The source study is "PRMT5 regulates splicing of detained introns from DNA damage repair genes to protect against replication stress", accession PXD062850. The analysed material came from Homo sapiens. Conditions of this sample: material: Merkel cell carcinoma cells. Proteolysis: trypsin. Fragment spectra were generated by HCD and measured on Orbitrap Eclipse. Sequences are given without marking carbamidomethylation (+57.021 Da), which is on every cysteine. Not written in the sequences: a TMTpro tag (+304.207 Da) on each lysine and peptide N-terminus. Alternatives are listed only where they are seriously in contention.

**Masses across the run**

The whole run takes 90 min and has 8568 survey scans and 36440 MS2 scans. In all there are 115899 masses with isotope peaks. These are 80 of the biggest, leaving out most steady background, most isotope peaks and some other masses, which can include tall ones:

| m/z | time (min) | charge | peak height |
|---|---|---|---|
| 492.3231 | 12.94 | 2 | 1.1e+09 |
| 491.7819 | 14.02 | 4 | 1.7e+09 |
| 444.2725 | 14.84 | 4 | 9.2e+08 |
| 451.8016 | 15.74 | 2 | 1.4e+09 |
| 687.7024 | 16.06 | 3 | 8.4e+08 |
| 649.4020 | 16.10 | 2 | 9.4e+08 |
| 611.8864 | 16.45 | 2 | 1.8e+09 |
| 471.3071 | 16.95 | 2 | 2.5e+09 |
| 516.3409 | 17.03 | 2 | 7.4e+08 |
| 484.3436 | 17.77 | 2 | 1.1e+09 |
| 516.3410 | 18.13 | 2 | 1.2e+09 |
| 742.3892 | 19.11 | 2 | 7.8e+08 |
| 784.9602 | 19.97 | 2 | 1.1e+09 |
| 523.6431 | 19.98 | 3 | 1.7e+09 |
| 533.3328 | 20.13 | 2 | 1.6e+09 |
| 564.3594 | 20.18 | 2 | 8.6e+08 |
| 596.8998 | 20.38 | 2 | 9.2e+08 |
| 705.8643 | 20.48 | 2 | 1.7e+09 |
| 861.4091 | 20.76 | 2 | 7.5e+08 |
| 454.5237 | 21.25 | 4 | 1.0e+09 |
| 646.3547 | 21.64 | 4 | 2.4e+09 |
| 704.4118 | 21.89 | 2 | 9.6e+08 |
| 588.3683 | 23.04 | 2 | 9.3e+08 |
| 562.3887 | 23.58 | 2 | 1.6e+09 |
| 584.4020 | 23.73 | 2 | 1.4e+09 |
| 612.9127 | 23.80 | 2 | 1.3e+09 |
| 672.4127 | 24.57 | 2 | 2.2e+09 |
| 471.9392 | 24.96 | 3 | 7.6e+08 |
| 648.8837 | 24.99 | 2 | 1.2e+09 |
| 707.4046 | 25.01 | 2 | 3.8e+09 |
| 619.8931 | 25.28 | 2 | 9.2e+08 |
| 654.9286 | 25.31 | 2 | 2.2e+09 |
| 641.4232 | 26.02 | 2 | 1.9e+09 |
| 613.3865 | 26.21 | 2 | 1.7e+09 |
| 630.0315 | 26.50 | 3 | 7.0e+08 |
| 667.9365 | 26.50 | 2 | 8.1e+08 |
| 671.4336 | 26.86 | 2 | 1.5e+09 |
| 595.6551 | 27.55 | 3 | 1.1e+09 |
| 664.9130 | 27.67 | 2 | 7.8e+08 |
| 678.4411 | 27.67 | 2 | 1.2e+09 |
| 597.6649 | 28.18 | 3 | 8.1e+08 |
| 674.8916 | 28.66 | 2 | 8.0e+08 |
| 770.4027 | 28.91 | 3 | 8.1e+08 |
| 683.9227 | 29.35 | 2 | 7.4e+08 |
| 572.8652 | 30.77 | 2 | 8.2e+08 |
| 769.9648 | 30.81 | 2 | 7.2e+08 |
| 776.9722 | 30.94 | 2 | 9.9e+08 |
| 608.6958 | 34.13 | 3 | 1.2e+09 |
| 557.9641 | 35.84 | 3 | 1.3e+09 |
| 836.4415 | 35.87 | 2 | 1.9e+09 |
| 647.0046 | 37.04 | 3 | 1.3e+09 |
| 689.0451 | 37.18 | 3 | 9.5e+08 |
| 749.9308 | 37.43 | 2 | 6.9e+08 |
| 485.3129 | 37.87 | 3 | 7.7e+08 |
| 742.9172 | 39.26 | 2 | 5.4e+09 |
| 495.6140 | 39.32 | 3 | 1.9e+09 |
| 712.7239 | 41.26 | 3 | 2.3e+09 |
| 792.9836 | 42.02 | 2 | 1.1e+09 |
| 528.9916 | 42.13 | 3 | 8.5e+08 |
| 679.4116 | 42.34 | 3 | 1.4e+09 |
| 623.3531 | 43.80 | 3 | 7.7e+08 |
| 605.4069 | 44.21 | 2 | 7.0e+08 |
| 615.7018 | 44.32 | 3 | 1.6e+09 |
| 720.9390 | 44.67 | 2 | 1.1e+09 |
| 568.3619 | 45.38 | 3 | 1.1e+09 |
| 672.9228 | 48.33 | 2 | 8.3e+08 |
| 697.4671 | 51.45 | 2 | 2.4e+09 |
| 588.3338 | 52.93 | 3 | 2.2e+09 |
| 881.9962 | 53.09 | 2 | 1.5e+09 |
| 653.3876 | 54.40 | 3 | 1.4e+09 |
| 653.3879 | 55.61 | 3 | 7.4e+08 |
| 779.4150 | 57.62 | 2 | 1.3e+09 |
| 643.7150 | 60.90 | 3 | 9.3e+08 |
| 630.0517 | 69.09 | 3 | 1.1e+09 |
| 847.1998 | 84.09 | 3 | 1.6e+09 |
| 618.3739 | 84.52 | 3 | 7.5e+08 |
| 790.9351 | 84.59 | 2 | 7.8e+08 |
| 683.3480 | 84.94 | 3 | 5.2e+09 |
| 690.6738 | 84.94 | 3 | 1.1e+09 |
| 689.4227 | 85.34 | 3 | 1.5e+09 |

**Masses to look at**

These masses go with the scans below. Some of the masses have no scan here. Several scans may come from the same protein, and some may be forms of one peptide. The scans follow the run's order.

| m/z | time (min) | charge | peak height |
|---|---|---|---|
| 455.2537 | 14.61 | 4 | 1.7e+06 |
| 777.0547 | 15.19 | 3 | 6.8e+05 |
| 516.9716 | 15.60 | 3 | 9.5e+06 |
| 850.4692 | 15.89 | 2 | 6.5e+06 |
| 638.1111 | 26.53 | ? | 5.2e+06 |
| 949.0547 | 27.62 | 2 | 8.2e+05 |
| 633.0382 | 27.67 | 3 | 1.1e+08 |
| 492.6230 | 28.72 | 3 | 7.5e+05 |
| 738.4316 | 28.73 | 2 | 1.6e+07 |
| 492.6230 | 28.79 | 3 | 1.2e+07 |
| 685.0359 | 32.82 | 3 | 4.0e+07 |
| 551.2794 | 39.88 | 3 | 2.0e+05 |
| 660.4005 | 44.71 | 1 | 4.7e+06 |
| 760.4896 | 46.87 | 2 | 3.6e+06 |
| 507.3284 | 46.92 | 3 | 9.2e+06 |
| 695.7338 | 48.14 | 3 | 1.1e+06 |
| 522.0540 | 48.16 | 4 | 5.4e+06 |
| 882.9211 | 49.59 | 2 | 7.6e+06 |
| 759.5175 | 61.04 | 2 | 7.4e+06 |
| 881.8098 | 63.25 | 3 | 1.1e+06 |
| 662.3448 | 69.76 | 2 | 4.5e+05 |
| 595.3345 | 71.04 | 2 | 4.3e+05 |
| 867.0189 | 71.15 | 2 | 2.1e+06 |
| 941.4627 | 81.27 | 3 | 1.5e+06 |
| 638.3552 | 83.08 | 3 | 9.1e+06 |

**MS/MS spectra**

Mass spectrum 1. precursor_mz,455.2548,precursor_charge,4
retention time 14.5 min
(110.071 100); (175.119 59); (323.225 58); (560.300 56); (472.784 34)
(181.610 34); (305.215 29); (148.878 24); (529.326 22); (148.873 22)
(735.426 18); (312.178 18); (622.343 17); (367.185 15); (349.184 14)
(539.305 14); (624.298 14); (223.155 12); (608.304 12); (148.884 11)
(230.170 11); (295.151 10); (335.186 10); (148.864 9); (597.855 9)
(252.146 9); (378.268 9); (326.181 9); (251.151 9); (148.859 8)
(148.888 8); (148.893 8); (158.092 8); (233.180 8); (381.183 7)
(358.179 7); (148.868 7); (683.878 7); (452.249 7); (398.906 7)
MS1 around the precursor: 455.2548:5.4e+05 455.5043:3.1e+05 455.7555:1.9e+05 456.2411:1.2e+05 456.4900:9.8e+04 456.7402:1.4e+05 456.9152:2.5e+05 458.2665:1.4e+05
Ion assignments: none made
Candidate peptides: no confident match

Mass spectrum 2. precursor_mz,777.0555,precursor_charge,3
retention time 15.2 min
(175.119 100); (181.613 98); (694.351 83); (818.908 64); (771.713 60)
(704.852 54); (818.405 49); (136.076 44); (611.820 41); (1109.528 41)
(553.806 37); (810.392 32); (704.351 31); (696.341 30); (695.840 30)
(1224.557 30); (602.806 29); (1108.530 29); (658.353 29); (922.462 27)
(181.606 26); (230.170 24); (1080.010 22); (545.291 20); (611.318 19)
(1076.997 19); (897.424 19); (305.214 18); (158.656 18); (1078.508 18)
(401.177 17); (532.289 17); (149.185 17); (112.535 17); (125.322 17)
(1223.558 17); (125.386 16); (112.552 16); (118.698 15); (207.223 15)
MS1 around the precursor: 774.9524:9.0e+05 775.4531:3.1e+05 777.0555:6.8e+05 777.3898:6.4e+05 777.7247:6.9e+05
Ion assignments: 175.119 is y1 +R; 694.351 is y5; 922.462 is y7 +ID; 1108.530 is y9 +AD; 1223.558 is y10 +D; 553.806 is b6²⁺; 611.318 is b7²⁺ +D; 704.351 is b9²⁺ +AD; 818.405 is b11²⁺ +ID; 401.177 is y3-NH3; 545.291 is b6-NH3²⁺; 602.806 is b7-NH3²⁺; 695.840 is b9-NH3²⁺; 136.076 is imm Y; 305.214 is whole tag; 696.341 is b9-NH3²⁺ isotope; 818.908 is b11²⁺ isotope
Candidate peptides:
1) RRPYNDDADIDYINER (confidence 90%)
Protein: Pre-mRNA-splicing factor SYF2 (SYF2, O95926)

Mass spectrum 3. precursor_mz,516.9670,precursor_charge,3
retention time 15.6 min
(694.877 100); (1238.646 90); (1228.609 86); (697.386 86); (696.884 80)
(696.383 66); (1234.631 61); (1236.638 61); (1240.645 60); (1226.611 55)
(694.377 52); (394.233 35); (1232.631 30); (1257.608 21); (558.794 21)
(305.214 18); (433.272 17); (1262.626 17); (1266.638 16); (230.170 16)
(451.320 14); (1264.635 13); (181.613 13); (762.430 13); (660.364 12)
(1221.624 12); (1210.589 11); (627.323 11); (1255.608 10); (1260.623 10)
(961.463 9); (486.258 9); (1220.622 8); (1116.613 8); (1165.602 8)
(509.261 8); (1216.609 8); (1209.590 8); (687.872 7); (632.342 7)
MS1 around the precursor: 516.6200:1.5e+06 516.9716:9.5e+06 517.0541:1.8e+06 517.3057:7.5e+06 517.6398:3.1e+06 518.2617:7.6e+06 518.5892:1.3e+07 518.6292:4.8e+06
Ion assignments: none made
Candidate peptides: no confident match

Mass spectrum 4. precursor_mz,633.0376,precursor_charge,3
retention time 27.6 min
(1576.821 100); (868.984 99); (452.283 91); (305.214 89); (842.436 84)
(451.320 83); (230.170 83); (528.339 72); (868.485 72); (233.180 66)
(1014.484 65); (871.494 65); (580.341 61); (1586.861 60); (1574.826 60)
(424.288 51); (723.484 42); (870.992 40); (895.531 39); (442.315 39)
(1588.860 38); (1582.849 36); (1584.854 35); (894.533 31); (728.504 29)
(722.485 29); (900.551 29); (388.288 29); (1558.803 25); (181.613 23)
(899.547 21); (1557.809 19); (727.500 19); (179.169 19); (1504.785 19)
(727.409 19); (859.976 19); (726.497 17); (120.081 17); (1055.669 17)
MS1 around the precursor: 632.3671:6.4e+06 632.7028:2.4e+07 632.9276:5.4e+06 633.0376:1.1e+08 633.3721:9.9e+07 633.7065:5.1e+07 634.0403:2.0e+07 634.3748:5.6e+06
Ion assignments: 451.320 is y1 +K; 442.315 is y2²⁺ +K; 1055.669 is y4 +GD; 528.339 is y4²⁺; 452.283 is b1 +F; 580.341 is b2 +Q; 727.409 is b3 +F; 842.436 is b4 +D; 1014.484 is b6 +GD; 424.288 is a1; 120.081 is imm F; 305.214 is whole tag
Candidate peptides:
1) FQFDGDKK (confidence 99%)
Protein: 6-phosphogluconate dehydrogenase, decarboxylating (PGD, P52209)

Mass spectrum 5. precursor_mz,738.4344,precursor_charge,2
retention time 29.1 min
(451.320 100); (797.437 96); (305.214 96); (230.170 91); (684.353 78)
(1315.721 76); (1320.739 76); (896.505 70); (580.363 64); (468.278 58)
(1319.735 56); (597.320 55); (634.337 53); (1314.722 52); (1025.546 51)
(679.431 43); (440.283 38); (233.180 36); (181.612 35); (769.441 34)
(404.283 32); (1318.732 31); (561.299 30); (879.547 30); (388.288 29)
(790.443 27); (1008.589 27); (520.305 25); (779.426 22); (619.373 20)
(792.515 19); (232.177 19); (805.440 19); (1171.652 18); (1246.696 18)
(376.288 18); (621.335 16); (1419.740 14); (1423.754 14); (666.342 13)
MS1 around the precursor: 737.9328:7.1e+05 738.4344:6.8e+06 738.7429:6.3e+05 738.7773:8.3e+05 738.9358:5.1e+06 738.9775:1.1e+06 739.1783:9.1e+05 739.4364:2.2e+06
Ion assignments: 451.320 is y1 +K; 580.363 is y2 +E; 679.431 is y3 +V; 792.515 is y4 +L; 879.547 is y5 +S; 1008.589 is y6 +E; 468.278 is b1 +Y; 597.320 is b2 +E; 684.353 is b3 +S; 797.437 is b4 +L; 896.505 is b5 +V; 1025.546 is b6 +E; 666.342 is b3-H2O; 779.426 is b4-H2O; 769.441 is a4; 305.214 is whole tag
Candidate peptides:
1) YESLVEK (confidence 99%)
Protein: Deoxycytidine kinase (DCK, P27707)

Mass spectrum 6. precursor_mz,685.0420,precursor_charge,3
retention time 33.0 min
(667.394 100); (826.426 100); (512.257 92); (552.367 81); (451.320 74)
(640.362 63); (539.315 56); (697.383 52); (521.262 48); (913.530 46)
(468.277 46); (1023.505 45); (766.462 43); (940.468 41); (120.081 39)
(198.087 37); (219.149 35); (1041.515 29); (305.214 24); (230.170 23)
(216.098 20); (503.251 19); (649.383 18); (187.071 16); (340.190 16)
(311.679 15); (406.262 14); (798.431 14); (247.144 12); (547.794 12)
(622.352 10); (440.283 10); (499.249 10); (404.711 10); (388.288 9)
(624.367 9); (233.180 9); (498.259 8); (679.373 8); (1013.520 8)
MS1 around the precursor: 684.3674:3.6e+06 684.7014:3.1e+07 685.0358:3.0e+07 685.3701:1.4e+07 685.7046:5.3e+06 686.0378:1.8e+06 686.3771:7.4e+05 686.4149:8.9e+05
Ion assignments: 451.320 is y1 +K; 552.367 is y2 +T; 667.394 is y3 +D; 766.462 is y4 +V; 913.530 is y5 +F; 468.277 is b1 +Y; 539.315 is b2 +A; 640.362 is b3 +T; 697.383 is b4 +G; 826.426 is b5 +E; 940.468 is b6 +N; 1041.515 is b7 +T; 649.383 is y3-H2O; 622.352 is b3-H2O; 1023.505 is b7-H2O; 440.283 is a1; 798.431 is a5; 1013.520 is a7; 187.071 is int. GE; 198.087 is int. NT-H2O; 216.098 is int. NT; 219.149 is int. VF-CO; 247.144 is int. VF; 120.081 is imm F; 305.214 is whole tag
Candidate peptides:
1) YATGENTVFVDTK (confidence 99%)
Protein: Oxysterol-binding protein-related protein 9 (OSBPL9, Q96SU4)

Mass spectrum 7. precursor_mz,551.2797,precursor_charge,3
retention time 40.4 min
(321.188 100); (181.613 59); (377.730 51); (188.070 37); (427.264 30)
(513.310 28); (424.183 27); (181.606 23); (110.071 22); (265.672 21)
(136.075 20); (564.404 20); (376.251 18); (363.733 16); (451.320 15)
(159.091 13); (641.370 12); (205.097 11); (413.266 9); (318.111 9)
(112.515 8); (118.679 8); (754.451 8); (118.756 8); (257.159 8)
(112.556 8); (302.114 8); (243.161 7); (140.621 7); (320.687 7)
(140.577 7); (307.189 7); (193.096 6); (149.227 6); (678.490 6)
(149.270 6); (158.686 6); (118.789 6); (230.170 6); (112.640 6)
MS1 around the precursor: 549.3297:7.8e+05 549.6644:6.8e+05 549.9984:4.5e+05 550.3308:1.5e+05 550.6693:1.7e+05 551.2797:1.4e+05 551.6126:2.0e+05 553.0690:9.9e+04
Ion assignments: 205.097 is y1 +W; 376.251 is b1 +A; 513.310 is b2 +H; 257.159 is b2²⁺; 641.370 is b3 +Q; 321.188 is b3²⁺; 754.451 is b4 +L; 377.730 is b4²⁺; 427.264 is b5²⁺ +V; 302.114 is y2-NH3; 318.111 is int. MEG; 110.071 is imm H; 136.075 is imm Y; 159.091 is imm W
Candidate peptides:
1) AHQLVMEGYNW (confidence 99%)
Protein: Serine/threonine-protein phosphatase 2A catalytic subunit alpha isoform (PPP2CA, P67775) (or a close relative)

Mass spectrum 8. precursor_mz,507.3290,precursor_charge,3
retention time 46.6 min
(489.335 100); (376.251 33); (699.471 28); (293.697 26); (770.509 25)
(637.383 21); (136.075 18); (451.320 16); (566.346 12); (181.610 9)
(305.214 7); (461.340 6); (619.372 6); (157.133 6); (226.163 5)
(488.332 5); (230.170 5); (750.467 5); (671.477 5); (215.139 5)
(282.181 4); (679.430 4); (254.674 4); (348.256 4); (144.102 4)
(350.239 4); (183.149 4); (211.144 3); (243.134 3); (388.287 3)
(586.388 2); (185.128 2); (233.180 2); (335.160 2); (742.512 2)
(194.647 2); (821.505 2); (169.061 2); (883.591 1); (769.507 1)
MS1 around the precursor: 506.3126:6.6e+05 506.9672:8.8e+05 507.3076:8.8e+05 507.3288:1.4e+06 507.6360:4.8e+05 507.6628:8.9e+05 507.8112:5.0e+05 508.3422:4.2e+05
Ion assignments: 451.320 is y1 +K; 226.163 is y1²⁺; 254.674 is y2²⁺ +G; 637.383 is y3 +E; 750.467 is y4 +L; 821.505 is y5 +A; 376.251 is b1 +A; 489.335 is b2 +I; 586.388 is b3 +P; 699.471 is b4 +L; 770.509 is b5 +A; 883.591 is b6 +L; 619.372 is y3-H2O; 348.256 is a1; 461.340 is a2; 671.477 is a4; 742.512 is a5; 157.133 is int. LA-CO; 183.149 is int. IP-CO; 185.128 is int. LA; 211.144 is int. IP; 215.139 is int. LE-CO; 243.134 is int. LE; 282.181 is int. PLA; 305.214 is whole tag
Candidate peptides:
1) AIPLALEGK (confidence 99%)
Protein: Probable ATP-dependent RNA helicase DDX56 (DDX56, Q9NY93)

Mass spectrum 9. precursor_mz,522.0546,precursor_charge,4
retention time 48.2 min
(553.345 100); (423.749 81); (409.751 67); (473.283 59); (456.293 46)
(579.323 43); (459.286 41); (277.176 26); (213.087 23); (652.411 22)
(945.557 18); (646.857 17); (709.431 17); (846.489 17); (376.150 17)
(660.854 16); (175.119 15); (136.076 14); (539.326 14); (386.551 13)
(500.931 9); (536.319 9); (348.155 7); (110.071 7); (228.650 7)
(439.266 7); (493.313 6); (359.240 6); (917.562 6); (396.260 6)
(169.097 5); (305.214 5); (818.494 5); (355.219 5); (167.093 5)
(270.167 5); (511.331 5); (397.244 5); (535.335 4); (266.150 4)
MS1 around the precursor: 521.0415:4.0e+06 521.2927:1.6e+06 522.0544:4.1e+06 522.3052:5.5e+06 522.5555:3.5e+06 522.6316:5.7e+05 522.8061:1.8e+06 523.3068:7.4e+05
Ion assignments: 175.119 is y1 +R; 359.240 is y3 +AL; 456.293 is y4 +P; 228.650 is y4²⁺; 553.345 is y5 +P; 277.176 is y5²⁺; 539.326 is b2 +PH; 270.167 is b2²⁺; 652.411 is b3 +L; 709.431 is b4 +G; 355.219 is b4²⁺; 846.489 is b5 +H; 423.749 is b5²⁺; 945.557 is b6 +V; 473.283 is b6²⁺; 579.323 is b8²⁺ +PD; 386.551 is b8³⁺; 660.854 is b9²⁺ +Y; 439.266 is y4-NH3; 536.319 is y5-NH3; 511.331 is a2; 818.494 is a5; 917.562 is a6; 169.097 is int. PA; 213.087 is int. PD; 266.150 is int. PPA; 376.150 is int. PDY; 110.071 is imm H; 136.076 is imm Y; 305.214 is whole tag
Candidate peptides:
1) PHLGHVPDYLVPPALR (confidence 99%)
Protein: Probable ATP-dependent RNA helicase DDX56 (DDX56, Q9NY93)

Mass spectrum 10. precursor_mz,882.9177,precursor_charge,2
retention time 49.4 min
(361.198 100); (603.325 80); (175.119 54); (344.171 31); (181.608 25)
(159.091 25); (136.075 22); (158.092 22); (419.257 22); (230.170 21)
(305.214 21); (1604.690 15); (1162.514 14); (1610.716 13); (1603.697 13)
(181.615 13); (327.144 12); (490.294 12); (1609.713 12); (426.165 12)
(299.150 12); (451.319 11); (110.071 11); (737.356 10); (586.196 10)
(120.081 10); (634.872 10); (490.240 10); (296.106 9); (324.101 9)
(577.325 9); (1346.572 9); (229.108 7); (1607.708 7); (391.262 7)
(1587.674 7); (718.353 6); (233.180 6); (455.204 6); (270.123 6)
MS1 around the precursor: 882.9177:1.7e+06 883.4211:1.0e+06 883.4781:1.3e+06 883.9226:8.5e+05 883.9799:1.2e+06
Ion assignments: 175.119 is y1 +R; 361.198 is y2 +W; 490.240 is y3 +E; 603.325 is y4 +I; 718.353 is y5 +D; 1346.572 is y10; 419.257 is b1 +N; 490.294 is b2 +A; 577.325 is b3 +S; 737.356 is b4 +C; 1162.514 is b7 +YFD; 158.092 is y1-NH3; 344.171 is y2-NH3; 391.262 is a1; 296.106 is int. CY-CO; 324.101 is int. CY; 426.165 is int. YFD; 586.196 is int. CYFD; 120.081 is imm F; 136.075 is imm Y; 159.091 is imm W; 305.214 is whole tag
Candidate peptides:
1) NASCYFDIEWR (confidence 99%)
Protein: Fascin (FSCN1, Q16658)

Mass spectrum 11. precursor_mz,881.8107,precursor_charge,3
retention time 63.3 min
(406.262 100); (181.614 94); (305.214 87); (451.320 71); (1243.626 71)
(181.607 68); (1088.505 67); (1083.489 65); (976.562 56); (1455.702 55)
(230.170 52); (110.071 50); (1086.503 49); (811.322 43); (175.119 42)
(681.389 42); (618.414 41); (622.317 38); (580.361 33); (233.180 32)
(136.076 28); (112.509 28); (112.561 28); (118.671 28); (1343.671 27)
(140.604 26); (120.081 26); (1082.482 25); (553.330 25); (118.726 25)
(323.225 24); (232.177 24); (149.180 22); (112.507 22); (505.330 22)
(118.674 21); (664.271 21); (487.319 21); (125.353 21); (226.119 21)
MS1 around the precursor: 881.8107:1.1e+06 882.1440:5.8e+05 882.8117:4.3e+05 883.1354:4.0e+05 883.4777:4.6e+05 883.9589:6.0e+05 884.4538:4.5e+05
Ion assignments: none made
Candidate peptides: no confident match

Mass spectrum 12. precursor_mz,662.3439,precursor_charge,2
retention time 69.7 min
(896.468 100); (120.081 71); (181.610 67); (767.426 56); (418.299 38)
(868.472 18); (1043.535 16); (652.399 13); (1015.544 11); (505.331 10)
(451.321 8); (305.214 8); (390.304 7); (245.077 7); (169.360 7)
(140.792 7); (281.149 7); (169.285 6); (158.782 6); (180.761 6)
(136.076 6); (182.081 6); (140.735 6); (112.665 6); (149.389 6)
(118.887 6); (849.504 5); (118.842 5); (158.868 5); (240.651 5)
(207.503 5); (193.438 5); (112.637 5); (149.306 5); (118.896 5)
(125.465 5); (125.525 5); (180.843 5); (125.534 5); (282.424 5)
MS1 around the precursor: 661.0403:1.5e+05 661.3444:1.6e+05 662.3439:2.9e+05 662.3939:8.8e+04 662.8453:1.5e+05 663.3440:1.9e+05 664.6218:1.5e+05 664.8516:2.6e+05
Ion assignments: 182.081 is y1 +Y; 281.149 is y2 +V; 418.299 is b1 +I; 505.331 is b2 +S; 652.399 is b3 +F; 767.426 is b4 +D; 896.468 is b5 +E; 1043.535 is b6 +F; 390.304 is a1; 868.472 is a5; 1015.544 is a6; 245.077 is int. DE; 120.081 is imm F; 136.076 is imm Y; 305.214 is whole tag
Candidate peptides:
1) ISFDEFVY (confidence 99%)
Protein: Plastin-3 (PLS3, P13797)

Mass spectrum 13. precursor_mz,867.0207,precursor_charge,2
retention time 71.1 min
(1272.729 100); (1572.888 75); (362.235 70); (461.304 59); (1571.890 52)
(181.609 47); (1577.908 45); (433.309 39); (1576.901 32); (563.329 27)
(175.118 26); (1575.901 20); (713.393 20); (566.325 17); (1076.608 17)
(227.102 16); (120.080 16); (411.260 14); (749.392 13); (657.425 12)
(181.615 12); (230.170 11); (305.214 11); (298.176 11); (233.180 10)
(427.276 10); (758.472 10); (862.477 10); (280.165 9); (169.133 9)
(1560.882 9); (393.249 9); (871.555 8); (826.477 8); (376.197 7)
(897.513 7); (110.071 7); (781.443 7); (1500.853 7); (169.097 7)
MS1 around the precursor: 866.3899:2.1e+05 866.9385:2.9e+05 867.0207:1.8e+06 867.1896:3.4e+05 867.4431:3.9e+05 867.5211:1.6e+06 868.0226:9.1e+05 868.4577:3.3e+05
Ion assignments: 175.118 is y1 +R; 563.329 is y5; 749.392 is y7 +GE; 862.477 is y8 +I; 1076.608 is y10 +TL; 1272.729 is y12 +PV; 362.235 is b1 +G; 461.304 is b2 +V; 657.425 is b4 +PV; 758.472 is b5 +T; 871.555 is b6 +L; 376.197 is y3-NH3; 433.309 is a2; 280.165 is int. PVT-H2O; 298.176 is int. PVT; 411.260 is int. PVTL; 120.080 is imm F; 305.214 is whole tag
Candidate peptides:
1) GVPVTLIGEAVFAR (confidence 99%)
Protein: 6-phosphogluconate dehydrogenase, decarboxylating (PGD, P52209)

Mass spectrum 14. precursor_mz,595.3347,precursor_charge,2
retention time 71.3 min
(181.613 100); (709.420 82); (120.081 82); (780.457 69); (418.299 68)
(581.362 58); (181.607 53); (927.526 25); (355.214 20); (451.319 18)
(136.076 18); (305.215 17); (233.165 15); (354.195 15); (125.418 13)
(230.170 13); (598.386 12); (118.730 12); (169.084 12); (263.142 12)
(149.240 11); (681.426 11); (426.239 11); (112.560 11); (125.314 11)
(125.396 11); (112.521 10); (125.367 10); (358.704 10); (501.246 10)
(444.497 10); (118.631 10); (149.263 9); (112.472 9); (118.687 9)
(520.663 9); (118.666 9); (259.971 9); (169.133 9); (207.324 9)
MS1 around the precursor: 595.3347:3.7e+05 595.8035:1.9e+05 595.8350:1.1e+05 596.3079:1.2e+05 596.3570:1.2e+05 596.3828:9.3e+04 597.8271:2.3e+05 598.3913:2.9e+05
Ion assignments: 263.142 is y2 +LM; 418.299 is b1 +I; 581.362 is b2 +Y; 709.420 is b3 +Q; 780.457 is b4 +A; 927.526 is b5 +F; 681.426 is a3; 120.081 is imm F; 136.076 is imm Y; 305.215 is whole tag
Candidate peptides:
1) IYQAFLM (confidence 95%)
Protein: Probable ATP-dependent RNA helicase DDX56 (DDX56, Q9NY93)

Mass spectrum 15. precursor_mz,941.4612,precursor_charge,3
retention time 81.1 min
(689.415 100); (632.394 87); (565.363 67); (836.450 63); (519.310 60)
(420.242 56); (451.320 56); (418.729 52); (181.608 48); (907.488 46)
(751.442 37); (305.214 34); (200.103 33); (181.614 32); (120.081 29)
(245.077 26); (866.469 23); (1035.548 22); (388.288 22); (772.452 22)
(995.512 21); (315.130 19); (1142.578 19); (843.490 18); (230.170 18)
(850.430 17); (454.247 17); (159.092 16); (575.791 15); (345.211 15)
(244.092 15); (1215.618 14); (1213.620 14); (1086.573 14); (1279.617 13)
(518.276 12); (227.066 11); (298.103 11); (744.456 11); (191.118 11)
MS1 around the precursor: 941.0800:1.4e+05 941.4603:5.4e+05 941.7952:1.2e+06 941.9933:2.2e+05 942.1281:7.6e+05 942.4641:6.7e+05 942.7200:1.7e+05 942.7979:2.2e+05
Ion assignments: 451.320 is y1 +K; 565.363 is y2 +N; 751.442 is y3 +W; 866.469 is y4 +D; 995.512 is y5 +E; 1142.578 is y6 +F; 1213.620 is y7 +A; 420.242 is b1 +D; 519.310 is b2 +V; 632.394 is b3 +L; 689.415 is b4 +G; 836.450 is b5 +M(ox); 907.488 is b6 +A; 1035.548 is b7 +Q; 1279.617 is b9 +DE; 772.452 is b5-CH4SO; 843.490 is b6-CH4SO; 1086.573 is b8-CH4SO; 1215.618 is b9-CH4SO; 200.103 is int. AQ; 227.066 is int. DE-H2O; 244.092 is int. QD; 245.077 is int. DE; 315.130 is int. AQD; 120.081 is imm F; 159.092 is imm W; 305.214 is whole tag
Candidate peptides:
1) DVLGM(ox)AQDEMAQAFEDWNK (confidence 99%)
Protein: 6-phosphogluconate dehydrogenase, decarboxylating (PGD, P52209)

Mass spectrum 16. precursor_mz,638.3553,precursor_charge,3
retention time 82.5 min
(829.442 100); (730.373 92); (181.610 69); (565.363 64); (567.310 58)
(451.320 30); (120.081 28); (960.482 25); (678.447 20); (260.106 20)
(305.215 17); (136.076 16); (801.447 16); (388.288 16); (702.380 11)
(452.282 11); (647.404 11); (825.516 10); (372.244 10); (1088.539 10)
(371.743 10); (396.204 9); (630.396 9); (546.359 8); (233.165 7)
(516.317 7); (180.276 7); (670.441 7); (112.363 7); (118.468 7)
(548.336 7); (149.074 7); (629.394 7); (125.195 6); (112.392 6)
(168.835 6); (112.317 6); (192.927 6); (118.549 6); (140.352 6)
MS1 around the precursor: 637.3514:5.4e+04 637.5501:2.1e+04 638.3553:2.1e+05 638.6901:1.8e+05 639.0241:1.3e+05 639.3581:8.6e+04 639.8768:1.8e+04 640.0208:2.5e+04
Ion assignments: 451.320 is y1 +K; 565.363 is y2 +N; 678.447 is y3 +L; 825.516 is y4 +F; 452.282 is b1 +F; 567.310 is b2 +D; 730.373 is b3 +Y; 829.442 is b4 +V; 960.482 is b5 +M; 1088.539 is b6 +Q; 548.336 is y2-NH3; 702.380 is a3; 801.447 is a4; 260.106 is int. MQ; 120.081 is imm F; 136.076 is imm Y; 305.215 is whole tag
Candidate peptides:
1) FDYVMQFLNK (confidence 99%)
Protein: Isoform 3 of Glutaminase kidney isoform, mitochondrial (GLS, O94925-3) (or a close relative)

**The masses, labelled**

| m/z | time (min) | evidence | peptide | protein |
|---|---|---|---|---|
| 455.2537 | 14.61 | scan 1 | unknown | - |
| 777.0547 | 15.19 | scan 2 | RRPYNDDADIDYINER | SYF2 |
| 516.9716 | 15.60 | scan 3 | unknown | - |
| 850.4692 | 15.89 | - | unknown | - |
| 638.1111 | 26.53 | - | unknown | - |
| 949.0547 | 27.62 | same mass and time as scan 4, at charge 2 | FQFDGDKK | PGD |
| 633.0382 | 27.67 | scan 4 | FQFDGDKK | PGD |
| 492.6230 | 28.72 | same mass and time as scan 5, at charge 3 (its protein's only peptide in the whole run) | YESLVEK | DCK (rests on one peptide) |
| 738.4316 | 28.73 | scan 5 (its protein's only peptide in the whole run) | YESLVEK | DCK (rests on one peptide) |
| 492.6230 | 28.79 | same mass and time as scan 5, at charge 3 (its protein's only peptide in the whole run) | YESLVEK | DCK (rests on one peptide) |
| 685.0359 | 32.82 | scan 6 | YATGENTVFVDTK | OSBPL9 |
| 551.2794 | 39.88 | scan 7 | AHQLVMEGYNW | PPP2CA (or a close relative) |
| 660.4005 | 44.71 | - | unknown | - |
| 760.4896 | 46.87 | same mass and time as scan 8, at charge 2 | AIPLALEGK | DDX56 |
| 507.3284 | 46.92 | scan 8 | AIPLALEGK | DDX56 |
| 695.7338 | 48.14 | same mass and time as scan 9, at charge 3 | PHLGHVPDYLVPPALR | DDX56 |
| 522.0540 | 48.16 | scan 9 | PHLGHVPDYLVPPALR | DDX56 |
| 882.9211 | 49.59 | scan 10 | NASCYFDIEWR | FSCN1 |
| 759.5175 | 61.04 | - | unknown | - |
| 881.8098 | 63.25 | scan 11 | unknown | - |
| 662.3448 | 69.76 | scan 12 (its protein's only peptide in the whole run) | ISFDEFVY | PLS3 (rests on one peptide) |
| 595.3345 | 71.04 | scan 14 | IYQAFLM | DDX56 |
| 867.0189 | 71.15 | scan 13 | GVPVTLIGEAVFAR | PGD |
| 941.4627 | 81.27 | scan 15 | DVLGM(ox)AQDEMAQAFEDWNK | PGD |
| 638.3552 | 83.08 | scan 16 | FDYVMQFLNK | GLS (or a close relative) |

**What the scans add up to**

- Scans 4, 13 and 15: 3 peptides of 6-phosphogluconate dehydrogenase, decarboxylating (PGD, P52209). These scans cover residues 207-225, 275-288 and 310-317 of its 483 residues.
- Scans 8, 9 and 14: 3 peptides of Probable ATP-dependent RNA helicase DDX56 (DDX56, Q9NY93). These scans cover residues 37-45, 190-196 and 487-502 of its 547 residues.